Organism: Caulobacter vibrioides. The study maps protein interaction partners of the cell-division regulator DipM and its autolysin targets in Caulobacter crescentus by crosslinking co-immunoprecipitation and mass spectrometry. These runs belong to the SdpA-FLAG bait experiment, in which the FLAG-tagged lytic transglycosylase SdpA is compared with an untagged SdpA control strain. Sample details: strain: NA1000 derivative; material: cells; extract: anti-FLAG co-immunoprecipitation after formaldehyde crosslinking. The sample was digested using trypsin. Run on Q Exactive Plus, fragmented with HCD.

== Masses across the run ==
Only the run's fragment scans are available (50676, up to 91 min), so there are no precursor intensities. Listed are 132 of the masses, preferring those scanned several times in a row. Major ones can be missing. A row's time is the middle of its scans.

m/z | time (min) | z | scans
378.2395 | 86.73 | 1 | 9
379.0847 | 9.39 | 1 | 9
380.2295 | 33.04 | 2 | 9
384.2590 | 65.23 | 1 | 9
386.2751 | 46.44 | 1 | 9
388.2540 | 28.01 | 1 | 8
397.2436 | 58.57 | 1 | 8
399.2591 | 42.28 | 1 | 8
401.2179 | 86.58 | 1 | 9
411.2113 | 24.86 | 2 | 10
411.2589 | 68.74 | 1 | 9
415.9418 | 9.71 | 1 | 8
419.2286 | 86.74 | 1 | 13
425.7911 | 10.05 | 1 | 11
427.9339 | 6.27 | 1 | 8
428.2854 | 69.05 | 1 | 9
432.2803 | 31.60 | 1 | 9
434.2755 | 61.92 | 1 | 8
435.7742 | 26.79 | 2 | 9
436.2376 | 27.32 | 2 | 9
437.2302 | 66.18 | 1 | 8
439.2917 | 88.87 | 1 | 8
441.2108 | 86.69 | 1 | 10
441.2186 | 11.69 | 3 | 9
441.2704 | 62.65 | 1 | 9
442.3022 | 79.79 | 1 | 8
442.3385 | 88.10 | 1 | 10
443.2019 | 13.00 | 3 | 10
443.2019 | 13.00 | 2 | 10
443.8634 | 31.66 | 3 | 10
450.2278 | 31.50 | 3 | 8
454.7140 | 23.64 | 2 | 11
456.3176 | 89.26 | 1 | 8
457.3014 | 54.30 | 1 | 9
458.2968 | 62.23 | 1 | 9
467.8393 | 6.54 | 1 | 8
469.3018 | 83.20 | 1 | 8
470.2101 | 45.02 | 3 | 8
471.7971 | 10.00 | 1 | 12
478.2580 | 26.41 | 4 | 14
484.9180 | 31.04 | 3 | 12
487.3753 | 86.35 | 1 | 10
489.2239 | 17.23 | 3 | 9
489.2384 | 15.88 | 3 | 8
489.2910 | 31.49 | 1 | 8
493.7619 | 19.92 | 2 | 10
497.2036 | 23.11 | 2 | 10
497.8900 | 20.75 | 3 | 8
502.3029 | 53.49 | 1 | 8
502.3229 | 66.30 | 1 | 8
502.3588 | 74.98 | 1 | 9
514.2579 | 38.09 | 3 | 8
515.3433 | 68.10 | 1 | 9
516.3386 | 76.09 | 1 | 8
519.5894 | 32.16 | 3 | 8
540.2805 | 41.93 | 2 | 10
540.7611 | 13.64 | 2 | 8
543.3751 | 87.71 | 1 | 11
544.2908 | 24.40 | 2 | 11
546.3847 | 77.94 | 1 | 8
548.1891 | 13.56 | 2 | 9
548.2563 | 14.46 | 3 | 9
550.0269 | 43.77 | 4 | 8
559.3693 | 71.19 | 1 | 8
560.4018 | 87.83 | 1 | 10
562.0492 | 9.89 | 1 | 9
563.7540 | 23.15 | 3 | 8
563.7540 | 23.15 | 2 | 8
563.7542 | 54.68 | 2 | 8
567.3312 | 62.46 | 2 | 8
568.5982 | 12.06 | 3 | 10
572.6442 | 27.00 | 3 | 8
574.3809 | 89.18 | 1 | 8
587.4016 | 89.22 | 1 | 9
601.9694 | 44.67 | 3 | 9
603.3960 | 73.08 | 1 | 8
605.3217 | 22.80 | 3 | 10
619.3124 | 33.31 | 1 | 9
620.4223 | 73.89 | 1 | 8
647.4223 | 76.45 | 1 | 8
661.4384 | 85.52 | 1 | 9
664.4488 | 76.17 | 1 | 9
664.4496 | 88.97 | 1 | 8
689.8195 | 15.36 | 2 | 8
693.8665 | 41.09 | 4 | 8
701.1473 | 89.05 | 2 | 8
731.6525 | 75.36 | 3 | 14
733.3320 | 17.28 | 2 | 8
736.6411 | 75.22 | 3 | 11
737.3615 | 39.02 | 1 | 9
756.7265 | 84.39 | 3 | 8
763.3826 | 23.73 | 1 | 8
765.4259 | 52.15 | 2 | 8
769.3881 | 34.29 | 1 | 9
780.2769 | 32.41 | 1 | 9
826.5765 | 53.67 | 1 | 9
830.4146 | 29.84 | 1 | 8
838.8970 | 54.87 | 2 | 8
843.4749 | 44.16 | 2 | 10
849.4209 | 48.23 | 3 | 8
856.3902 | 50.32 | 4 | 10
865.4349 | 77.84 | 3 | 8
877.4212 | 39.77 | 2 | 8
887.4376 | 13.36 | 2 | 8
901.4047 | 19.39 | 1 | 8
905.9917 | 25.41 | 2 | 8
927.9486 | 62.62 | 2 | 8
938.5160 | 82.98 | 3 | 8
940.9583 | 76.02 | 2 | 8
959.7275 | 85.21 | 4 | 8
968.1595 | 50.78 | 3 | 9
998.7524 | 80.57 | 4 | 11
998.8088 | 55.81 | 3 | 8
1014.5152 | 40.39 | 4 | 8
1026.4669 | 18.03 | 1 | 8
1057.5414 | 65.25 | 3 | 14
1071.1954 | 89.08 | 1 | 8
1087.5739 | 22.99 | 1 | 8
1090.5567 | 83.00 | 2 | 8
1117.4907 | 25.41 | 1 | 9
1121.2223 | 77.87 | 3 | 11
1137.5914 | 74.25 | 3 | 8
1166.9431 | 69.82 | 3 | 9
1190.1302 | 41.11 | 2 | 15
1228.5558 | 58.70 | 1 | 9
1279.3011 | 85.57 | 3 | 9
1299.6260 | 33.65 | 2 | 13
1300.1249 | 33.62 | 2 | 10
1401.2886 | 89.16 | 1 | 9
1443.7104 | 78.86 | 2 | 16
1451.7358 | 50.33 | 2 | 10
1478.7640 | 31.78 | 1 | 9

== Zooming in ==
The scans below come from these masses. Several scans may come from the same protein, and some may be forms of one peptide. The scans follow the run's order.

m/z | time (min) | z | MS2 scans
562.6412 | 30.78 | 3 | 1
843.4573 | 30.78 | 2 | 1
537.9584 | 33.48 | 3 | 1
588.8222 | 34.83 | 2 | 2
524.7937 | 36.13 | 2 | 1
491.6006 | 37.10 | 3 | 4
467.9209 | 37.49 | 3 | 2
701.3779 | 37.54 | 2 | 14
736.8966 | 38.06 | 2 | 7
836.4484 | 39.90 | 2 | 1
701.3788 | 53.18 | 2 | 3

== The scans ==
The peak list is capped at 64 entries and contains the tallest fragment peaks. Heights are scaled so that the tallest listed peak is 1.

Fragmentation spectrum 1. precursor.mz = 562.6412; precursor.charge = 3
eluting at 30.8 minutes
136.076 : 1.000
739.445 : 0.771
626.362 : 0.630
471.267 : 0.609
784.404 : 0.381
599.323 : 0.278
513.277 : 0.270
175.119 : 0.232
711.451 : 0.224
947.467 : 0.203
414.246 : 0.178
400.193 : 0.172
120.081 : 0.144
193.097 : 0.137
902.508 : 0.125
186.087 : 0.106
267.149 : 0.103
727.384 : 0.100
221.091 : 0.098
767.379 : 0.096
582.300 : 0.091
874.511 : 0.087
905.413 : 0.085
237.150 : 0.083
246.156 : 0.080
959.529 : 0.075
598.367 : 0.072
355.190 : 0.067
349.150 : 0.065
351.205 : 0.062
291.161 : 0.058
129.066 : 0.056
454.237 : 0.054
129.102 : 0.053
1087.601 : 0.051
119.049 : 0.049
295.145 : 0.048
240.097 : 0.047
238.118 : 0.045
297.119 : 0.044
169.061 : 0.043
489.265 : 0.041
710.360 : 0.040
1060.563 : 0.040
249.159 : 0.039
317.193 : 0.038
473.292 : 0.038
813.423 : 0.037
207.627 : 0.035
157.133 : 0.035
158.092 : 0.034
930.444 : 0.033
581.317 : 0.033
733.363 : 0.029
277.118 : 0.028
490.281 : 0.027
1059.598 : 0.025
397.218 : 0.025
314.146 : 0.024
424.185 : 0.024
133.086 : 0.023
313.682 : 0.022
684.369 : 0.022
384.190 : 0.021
Peak identities: 175.119 y1 +R, 246.156 y2 +A, 317.193 y3 +A, 414.246 y4 +P, 207.627 y4^2+, 471.267 y5 +G, 599.323 y6 +Q, 727.384 y7 +Q, 784.404 y8 +G, 947.467 y9 +Y, 400.193 b3 +RAD(+57.02), 513.277 b4 +I, 626.362 b5 +L, 313.682 b5^2+, 739.445 b6 +L, 902.508 b7 +Y, 959.529 b8 +G, 158.092 y1-17, 397.218 y4-17, 454.237 y5-17, 582.300 y6-17, 710.360 y7-17, 767.379 y8-17, 384.190 y8-17^2+, 930.444 y9-17, 598.367 a5, 711.451 a6, 874.511 a7, 186.087 int. GQ, 193.097 int. YG-28, 221.091 int. YG, 314.146 int. GQQ, 349.150 int. YGQ, 136.076 imm(Y)
Match: RAD(+57.02)ILLYGQQGPAAR [35%]; or (+57.02)-RADILLYGQQGPAAR [30%]
Too few site-determining ions to place the modification firmly.

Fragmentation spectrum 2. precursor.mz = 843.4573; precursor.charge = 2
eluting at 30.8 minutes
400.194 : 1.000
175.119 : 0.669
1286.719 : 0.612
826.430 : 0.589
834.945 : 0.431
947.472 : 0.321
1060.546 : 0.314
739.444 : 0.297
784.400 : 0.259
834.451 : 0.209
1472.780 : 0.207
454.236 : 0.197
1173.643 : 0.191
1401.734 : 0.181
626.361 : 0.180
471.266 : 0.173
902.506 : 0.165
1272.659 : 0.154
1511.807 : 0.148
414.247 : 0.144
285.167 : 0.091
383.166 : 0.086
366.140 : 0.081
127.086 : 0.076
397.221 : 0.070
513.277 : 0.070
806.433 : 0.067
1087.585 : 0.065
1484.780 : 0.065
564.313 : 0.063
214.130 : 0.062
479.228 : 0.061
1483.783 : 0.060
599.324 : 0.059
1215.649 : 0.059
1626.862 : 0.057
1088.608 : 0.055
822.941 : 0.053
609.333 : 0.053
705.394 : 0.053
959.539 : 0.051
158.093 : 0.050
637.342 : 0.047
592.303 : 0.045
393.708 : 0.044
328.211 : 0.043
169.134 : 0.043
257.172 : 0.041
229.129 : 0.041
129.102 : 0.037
Peak identities: 175.119 y1 +R, 414.247 y4 +PAA, 471.266 y5 +G, 599.324 y6 +Q, 784.400 y8 +GQ, 947.472 y9 +Y, 1060.546 y10 +L, 1173.643 y11 +L, 1286.719 y12 +I, 1401.734 y13 +D, 1472.780 y14 +A, 214.130 b1 +(+57.02)-R, 285.167 b2 +A, 400.194 b3 +D, 513.277 b4 +I, 626.361 b5 +L, 739.444 b6 +L, 902.506 b7 +Y, 959.539 b8 +G, 1087.585 b9 +Q, 1215.649 b10 +Q, 1272.659 b11 +G, 1511.807 b14 +PAA, 158.093 y1-17, 229.129 y2-17, 397.221 y4-17, 454.236 y5-17, 383.166 b3-17, 609.333 b5-17, 257.172 a2, 834.451 precursor-18^2+, 834.945 precursor-17^2+
Match: (+57.02)-RADILLYGQQGPAAR [90%]

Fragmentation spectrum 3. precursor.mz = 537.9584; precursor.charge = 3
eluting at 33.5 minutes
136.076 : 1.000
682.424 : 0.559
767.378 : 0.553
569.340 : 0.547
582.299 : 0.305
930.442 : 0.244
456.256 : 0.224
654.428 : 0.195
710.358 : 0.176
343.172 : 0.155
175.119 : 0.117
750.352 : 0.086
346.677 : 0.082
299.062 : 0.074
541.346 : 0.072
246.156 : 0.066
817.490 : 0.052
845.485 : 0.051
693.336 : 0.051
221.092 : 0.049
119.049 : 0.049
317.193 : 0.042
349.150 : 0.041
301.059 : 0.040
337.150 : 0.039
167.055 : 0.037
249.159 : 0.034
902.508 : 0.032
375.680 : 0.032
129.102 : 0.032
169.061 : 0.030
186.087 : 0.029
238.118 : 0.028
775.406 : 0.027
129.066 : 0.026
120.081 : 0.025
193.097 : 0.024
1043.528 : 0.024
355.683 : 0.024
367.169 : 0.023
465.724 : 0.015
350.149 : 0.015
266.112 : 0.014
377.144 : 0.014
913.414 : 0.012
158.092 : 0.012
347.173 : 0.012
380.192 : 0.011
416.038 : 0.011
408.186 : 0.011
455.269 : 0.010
Peak identities: 175.119 y1 +R, 246.156 y2 +A, 317.193 y3 +A, 582.299 y6 +Q(-17.03)GP, 710.358 y7 +Q, 355.683 y7^2+, 767.378 y8 +G, 930.442 y9 +Y, 465.724 y9^2+, 1043.528 y10 +L, 343.172 b3 +RAD, 456.256 b4 +I, 569.340 b5 +L, 682.424 b6 +L, 845.485 b7 +Y, 902.508 b8 +G, 158.092 y1-17, 693.336 y7-17, 347.173 y7-17^2+, 750.352 y8-17, 375.680 y8-17^2+, 913.414 y9-17, 541.346 a5, 654.428 a6, 817.490 a7, 169.061 int. Q(-17.03)G, 186.087 int. GQ, 193.097 int. YG-28, 221.092 int. YG, 266.112 int. Q(-17.03)GP, 337.150 int. Q(-17.03)GPA, 349.150 int. YGQ, 136.076 imm(Y)
Match: RADILLYGQQ(-17.03)GPAAR [45%]; or RADILLYGQ(-17.03)QGPAAR [15%]
Too few site-determining ions to place the modification firmly.

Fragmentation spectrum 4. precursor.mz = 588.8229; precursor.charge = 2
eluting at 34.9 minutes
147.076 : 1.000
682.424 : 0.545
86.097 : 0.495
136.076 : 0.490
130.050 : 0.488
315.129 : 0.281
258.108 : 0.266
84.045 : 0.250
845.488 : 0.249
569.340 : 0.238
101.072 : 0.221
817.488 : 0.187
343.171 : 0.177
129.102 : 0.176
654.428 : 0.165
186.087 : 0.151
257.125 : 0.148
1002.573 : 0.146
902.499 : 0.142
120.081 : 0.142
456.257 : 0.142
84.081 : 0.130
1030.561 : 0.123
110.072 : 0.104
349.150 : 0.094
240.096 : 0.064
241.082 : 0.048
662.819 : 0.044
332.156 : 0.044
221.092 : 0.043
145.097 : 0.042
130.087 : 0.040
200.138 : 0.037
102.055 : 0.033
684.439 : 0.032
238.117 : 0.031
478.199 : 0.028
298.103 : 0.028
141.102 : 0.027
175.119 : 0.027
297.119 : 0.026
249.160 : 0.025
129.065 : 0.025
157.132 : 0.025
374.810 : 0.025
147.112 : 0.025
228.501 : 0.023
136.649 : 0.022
Peak identities: 147.076 y1 +Q, 332.156 y3 +GQ, 343.171 b3 +RAD, 456.257 b4 +I, 569.340 b5 +L, 682.424 b6 +L, 845.488 b7 +Y, 1030.561 b9 +GQ, 129.065 y1-18, 130.050 y1-17, 257.125 y2-18, 258.108 y2-17, 315.129 y3-17, 654.428 a6, 817.488 a7, 1002.573 a9, 186.087 int. GQ, 221.092 int. YG, 349.150 int. YGQ, 84.045 imm(Q-17), 86.097 imm(L/I), 101.072 imm(Q), 136.076 imm(Y)
Match: RADILLYGQQ [99%]

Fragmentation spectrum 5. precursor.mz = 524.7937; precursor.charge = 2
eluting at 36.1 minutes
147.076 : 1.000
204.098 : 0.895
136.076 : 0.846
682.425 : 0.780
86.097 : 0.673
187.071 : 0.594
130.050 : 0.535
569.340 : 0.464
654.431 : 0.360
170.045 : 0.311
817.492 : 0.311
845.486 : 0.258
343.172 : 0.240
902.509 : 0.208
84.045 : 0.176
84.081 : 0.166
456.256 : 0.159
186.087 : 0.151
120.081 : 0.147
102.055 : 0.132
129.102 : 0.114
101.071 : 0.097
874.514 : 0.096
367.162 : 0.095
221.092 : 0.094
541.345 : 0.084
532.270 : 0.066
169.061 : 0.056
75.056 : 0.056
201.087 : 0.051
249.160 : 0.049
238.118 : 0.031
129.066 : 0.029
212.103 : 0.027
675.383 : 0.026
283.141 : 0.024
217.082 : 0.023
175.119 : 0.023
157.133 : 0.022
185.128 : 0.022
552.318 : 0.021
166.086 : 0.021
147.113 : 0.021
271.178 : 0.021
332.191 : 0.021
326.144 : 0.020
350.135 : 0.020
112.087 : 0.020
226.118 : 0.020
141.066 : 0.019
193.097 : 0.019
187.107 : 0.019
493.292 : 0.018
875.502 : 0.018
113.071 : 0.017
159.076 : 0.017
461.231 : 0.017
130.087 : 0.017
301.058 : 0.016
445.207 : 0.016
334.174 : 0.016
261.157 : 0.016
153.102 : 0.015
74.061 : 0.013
Against scan 4, the neutral mass is about 128.06 Da lighter. Shared peaks include scan 4's b3, b4, b5, b6, b7 and y1. Moved by the same mass: that scan's b9 to 902.509 (b8 here), y3 to 204.098 (y2 here).
Peak identities: 147.076 y1 +Q, 204.098 y2 +G, 367.162 y3 +Y, 343.172 b3 +RAD, 456.256 b4 +I, 569.340 b5 +L, 682.425 b6 +L, 845.486 b7 +Y, 902.509 b8 +G, 129.066 y1-18, 130.050 y1-17, 186.087 y2-18, 187.071 y2-17, 350.135 y3-17, 326.144 b3-17, 552.318 b5-17, 541.345 a5, 654.431 a6, 817.492 a7, 874.514 a8, 193.097 int. YG-28, 221.092 int. YG, 334.174 int. LYG, 84.045 imm(Q-17), 86.097 imm(L/I), 101.071 imm(Q), 112.087 imm(R-17), 136.076 imm(Y)
Match: RADILLYGQ [99%]

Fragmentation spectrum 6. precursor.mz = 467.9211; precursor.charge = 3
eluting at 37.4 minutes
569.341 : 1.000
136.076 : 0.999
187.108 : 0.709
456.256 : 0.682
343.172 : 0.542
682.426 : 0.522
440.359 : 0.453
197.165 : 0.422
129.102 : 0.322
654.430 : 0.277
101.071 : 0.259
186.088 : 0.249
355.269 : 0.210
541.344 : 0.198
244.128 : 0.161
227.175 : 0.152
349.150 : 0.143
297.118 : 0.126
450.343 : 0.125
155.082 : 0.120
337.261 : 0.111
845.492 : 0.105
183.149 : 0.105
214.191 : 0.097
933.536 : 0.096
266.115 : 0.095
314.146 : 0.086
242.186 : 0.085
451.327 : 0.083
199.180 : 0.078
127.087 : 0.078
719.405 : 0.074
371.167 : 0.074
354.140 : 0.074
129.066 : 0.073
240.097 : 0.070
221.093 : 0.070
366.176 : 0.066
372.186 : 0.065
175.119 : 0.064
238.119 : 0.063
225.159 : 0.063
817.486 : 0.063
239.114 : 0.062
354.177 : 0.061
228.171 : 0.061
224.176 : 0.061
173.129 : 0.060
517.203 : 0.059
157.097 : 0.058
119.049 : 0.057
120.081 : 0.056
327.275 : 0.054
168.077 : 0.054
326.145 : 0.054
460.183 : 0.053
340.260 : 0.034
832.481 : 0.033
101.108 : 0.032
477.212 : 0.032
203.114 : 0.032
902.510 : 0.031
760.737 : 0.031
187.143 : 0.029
Compared with scan 4, the neutral mass is about 225.11 Da heavier. The peaks in common include scan 4's b3, b4, b5, b6 and b7. Moved by the same mass: that scan's y1 to 372.186 (y4 here).
Peak identities: 187.108 y2 +PA, 244.128 y3 +G, 372.186 y4 +Q, 343.172 b3 +RAD, 456.256 b4 +I, 569.341 b5 +L, 682.426 b6 +L, 845.492 b7 +Y, 902.510 b8 +G, 354.177 y4-18, 326.145 b3-17, 541.344 a5, 654.430 a6, 127.087 int. GP-28, 155.082 int. GP, 186.088 int. GQ, 199.180 int. IL-28, 221.093 int. YG, 227.175 int. IL, 314.146 int. GQQ, 340.260 int. ILL, 349.150 int. YGQ, 371.167 int. GQQG, 477.212 int. YGQQ, 101.071 imm(Q), 136.076 imm(Y)
Match: RADILLYGQQGPA [99%]

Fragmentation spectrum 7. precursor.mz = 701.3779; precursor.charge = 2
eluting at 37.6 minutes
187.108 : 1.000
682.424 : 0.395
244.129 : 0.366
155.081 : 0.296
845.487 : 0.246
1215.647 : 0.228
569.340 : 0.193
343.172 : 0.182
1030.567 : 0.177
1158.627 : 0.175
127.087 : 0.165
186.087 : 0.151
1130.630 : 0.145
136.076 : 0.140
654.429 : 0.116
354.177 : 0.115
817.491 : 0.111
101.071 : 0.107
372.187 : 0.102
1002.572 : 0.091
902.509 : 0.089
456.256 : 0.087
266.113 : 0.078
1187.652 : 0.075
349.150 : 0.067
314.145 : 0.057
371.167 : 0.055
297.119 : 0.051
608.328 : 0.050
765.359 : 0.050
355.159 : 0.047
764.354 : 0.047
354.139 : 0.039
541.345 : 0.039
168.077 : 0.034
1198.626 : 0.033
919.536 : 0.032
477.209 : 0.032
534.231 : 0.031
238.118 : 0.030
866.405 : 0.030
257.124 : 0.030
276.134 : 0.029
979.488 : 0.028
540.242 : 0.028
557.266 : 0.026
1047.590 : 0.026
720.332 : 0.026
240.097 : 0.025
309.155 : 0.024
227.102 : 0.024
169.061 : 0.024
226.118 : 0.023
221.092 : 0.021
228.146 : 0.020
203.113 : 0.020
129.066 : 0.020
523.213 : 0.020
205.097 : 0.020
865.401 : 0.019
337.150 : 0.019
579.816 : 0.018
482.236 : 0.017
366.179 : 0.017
The same neutral mass as scan 6, in a different charge state and at about the same time. The peaks in common include that scan's b4, b5, b6, b7, b8, y2, y3 and y4.
Peak identities: 187.108 y2 +PA, 244.129 y3 +G, 372.187 y4 +Q, 557.266 y6 +GQ, 720.332 y7 +Y, 228.146 b2 +RA, 343.172 b3 +D, 456.256 b4 +I, 569.340 b5 +L, 682.424 b6 +L, 845.487 b7 +Y, 902.509 b8 +G, 1030.567 b9 +Q, 1158.627 b10 +Q, 579.816 b10^2+, 1215.647 b11 +G, 608.328 b11^2+, 226.118 y3-18, 354.177 y4-18, 355.159 y4-17, 540.242 y6-17, 1198.626 b11-17, 541.345 a5, 654.429 a6, 817.491 a7, 1002.572 a9, 1130.630 a10, 1187.652 a11, 127.087 int. GP-28, 155.081 int. GP, 186.087 int. GQ, 221.092 int. YG, 257.124 int. QQ, 314.145 int. GQQ, 349.150 int. YGQ, 371.167 int. GQQG, 477.209 int. YGQQ, 101.071 imm(Q), 136.076 imm(Y)
Match: RADILLYGQQGPA [99%]

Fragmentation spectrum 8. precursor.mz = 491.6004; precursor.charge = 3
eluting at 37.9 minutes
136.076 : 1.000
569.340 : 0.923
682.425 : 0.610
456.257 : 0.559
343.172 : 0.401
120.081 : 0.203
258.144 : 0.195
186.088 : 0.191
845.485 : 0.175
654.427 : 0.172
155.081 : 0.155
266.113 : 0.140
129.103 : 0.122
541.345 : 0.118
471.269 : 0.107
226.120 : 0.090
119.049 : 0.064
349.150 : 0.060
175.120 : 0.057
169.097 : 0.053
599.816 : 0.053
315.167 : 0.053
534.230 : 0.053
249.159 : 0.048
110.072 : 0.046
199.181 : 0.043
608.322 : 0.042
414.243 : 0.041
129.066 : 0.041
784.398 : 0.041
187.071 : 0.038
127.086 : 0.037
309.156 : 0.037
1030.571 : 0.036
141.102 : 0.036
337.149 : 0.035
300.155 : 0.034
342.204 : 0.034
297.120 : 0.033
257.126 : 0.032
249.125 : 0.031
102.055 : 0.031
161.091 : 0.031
Against scan 6, this peptide measures about 71.04 Da heavier. Recurring here: that scan's b3, b4, b5, b6 and b7. Shifted by that mass: scan 6's y2 to 258.144 (y3 here), y3 to 315.167 (y4 here).
Peak identities: 161.091 y2 +AA, 258.144 y3 +P, 315.167 y4 +G, 343.172 b3 +RAD, 456.257 b4 +I, 569.340 b5 +L, 682.425 b6 +L, 845.485 b7 +Y, 1030.571 b9 +GQ, 608.322 b11^2+ +QG, 414.243 b7-18^2+, 599.816 b11-17^2+, 541.345 a5, 654.427 a6, 127.086 int. GP-28, 141.102 int. PA-28, 155.081 int. GP, 169.097 int. PA, 186.088 int. GQ, 187.071 int. AD, 226.120 int. GPA, 257.126 int. QQ, 300.155 int. ADI, 342.204 int. DIL, 349.150 int. YGQ, 136.076 imm(Y)
Match: RADILLYGQQGPAA [99%]

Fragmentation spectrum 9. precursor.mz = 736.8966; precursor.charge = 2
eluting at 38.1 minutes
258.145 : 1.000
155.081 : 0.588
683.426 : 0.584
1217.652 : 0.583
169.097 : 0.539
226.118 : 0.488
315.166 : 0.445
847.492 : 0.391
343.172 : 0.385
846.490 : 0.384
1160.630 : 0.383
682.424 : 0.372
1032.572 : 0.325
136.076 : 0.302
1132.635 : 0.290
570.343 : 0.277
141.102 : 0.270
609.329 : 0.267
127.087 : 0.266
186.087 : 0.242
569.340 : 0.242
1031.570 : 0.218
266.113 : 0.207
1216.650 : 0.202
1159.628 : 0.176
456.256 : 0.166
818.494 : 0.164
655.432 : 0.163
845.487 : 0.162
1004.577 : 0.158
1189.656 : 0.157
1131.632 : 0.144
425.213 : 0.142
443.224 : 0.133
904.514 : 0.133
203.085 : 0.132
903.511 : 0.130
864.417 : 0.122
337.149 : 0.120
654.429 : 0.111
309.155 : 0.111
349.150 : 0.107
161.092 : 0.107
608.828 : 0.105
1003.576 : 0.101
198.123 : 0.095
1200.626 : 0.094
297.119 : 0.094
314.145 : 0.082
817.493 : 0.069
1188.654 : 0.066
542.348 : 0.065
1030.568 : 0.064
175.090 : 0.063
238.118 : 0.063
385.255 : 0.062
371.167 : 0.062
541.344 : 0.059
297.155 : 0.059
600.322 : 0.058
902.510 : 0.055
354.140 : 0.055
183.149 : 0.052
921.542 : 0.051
Same neutral mass as scan 8, in a different charge state and at about the same time. Shared peaks include that scan's b4, b5, b6, b7, b9, y2, y3 and y4.
Peak identities: 161.092 y2 +AA, 258.145 y3 +P, 315.166 y4 +G, 443.224 y5 +Q, 343.172 b3 +RAD, 456.256 b4 +I, 569.340 b5 +L, 682.424 b6 +L, 845.487 b7 +Y, 902.510 b8 +G, 1030.568 b9 +Q, 297.155 y4-18, 541.344 a5, 654.429 a6, 817.493 a7, 226.118 int. GPA, 314.145 int. GQQ, 349.150 int. YGQ, 371.167 int. GQQG, 136.076 imm(Y)
Match: RADILLYGQQGPAA [99%]

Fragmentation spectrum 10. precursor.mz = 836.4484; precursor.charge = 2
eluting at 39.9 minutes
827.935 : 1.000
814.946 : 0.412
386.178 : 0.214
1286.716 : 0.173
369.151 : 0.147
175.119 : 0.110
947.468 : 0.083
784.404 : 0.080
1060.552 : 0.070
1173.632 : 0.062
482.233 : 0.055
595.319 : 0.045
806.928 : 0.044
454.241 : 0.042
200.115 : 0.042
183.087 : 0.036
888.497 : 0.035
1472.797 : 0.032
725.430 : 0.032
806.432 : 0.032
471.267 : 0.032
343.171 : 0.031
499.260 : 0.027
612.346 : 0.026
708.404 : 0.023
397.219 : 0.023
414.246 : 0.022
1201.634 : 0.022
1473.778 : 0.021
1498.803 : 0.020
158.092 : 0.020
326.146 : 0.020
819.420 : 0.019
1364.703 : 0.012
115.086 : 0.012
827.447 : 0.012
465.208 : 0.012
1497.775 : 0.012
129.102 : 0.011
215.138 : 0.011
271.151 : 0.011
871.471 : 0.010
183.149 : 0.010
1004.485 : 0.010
Compared with scan 2, the neutral mass is about 14.02 Da lighter. The peaks in common include scan 2's y4, y5, y8, y9, y10, y11, y12 and y14. Shifted by that mass: that scan's b1 to 200.115, b2 to 271.151, b3 to 386.178, b4 to 499.260, b5 to 612.346.
Peak identities: 175.119 y1 +R, 414.246 y4 +PAA, 471.267 y5 +G, 784.404 y8 +GQQ, 947.468 y9 +Y, 1060.552 y10 +L, 1173.632 y11 +L, 1286.716 y12 +I, 1472.797 y14 +AD, 200.115 b1 +(+43.01)-R, 271.151 b2 +A, 386.178 b3 +D, 499.260 b4 +I, 612.346 b5 +L, 725.430 b6 +L, 888.497 b7 +Y, 1201.634 b10 +GQQ, 1497.775 b14, 158.092 y1-17, 397.219 y4-17, 454.241 y5-17, 369.151 b3-17, 482.233 b4-17, 595.319 b5-17, 708.404 b6-17, 871.471 b7-17, 827.447 precursor-18^2+, 827.935 precursor-17^2+
Match: (+43.01)-RADILLYGQQGPAAR [90%]

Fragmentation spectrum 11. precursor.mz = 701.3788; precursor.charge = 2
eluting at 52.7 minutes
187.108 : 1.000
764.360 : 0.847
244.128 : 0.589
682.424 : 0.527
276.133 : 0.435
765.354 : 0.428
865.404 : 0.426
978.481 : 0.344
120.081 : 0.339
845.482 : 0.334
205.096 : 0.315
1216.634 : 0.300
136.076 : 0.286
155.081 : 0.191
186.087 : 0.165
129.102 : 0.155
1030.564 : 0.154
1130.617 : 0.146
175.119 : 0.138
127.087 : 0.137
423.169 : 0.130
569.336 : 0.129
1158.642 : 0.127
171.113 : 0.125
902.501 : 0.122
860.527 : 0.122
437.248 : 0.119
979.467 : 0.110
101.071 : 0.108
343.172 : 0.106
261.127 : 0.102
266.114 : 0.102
Same neutral mass as scan 6, in a different charge state, but 15 min later. Recurring here: scan 6's b3, b5, b6, b7, b8, y2 and y3.
Peak identities: 187.108 y2 +PA, 244.128 y3 +G, 343.172 b3 +RAD, 569.336 b5 +IL, 682.424 b6 +L, 845.482 b7 +Y, 902.501 b8 +G, 1030.564 b9 +Q, 1158.642 b10 +Q, 101.071 imm(Q), 136.076 imm(Y)
Match: RADILLYGQQGPA [99%]

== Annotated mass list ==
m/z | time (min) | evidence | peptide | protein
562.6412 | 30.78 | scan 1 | RAD(+57.02)ILLYGQQGPAAR (only a guess) | sdpA, if the peptide is right
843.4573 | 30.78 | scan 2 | (+57.02)-RADILLYGQQGPAAR | sdpA
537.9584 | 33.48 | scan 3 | RADILLYGQQ(-17.03)GPAAR (only a guess) | sdpA, if the peptide is right
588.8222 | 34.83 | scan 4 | RADILLYGQQ | sdpA
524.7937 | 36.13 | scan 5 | RADILLYGQ | sdpA
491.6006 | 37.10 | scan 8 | RADILLYGQQGPAA | sdpA
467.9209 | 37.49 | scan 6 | RADILLYGQQGPA | sdpA
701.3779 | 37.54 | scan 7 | RADILLYGQQGPA | sdpA
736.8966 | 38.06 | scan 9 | RADILLYGQQGPAA | sdpA
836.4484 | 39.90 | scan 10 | (+43.01)-RADILLYGQQGPAAR | sdpA
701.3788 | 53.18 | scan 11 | RADILLYGQQGPA | sdpA

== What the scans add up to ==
- Scans 2, 4, 5, 6, 7, 8, 9, 10 and 11: 5 peptides of Soluble lytic murein transglycosylase SdpA (sdpA, A0A0H3C7P1). These scans cover residues 209-223 of its 699 residues. Scans 1 and 3 may belong here too.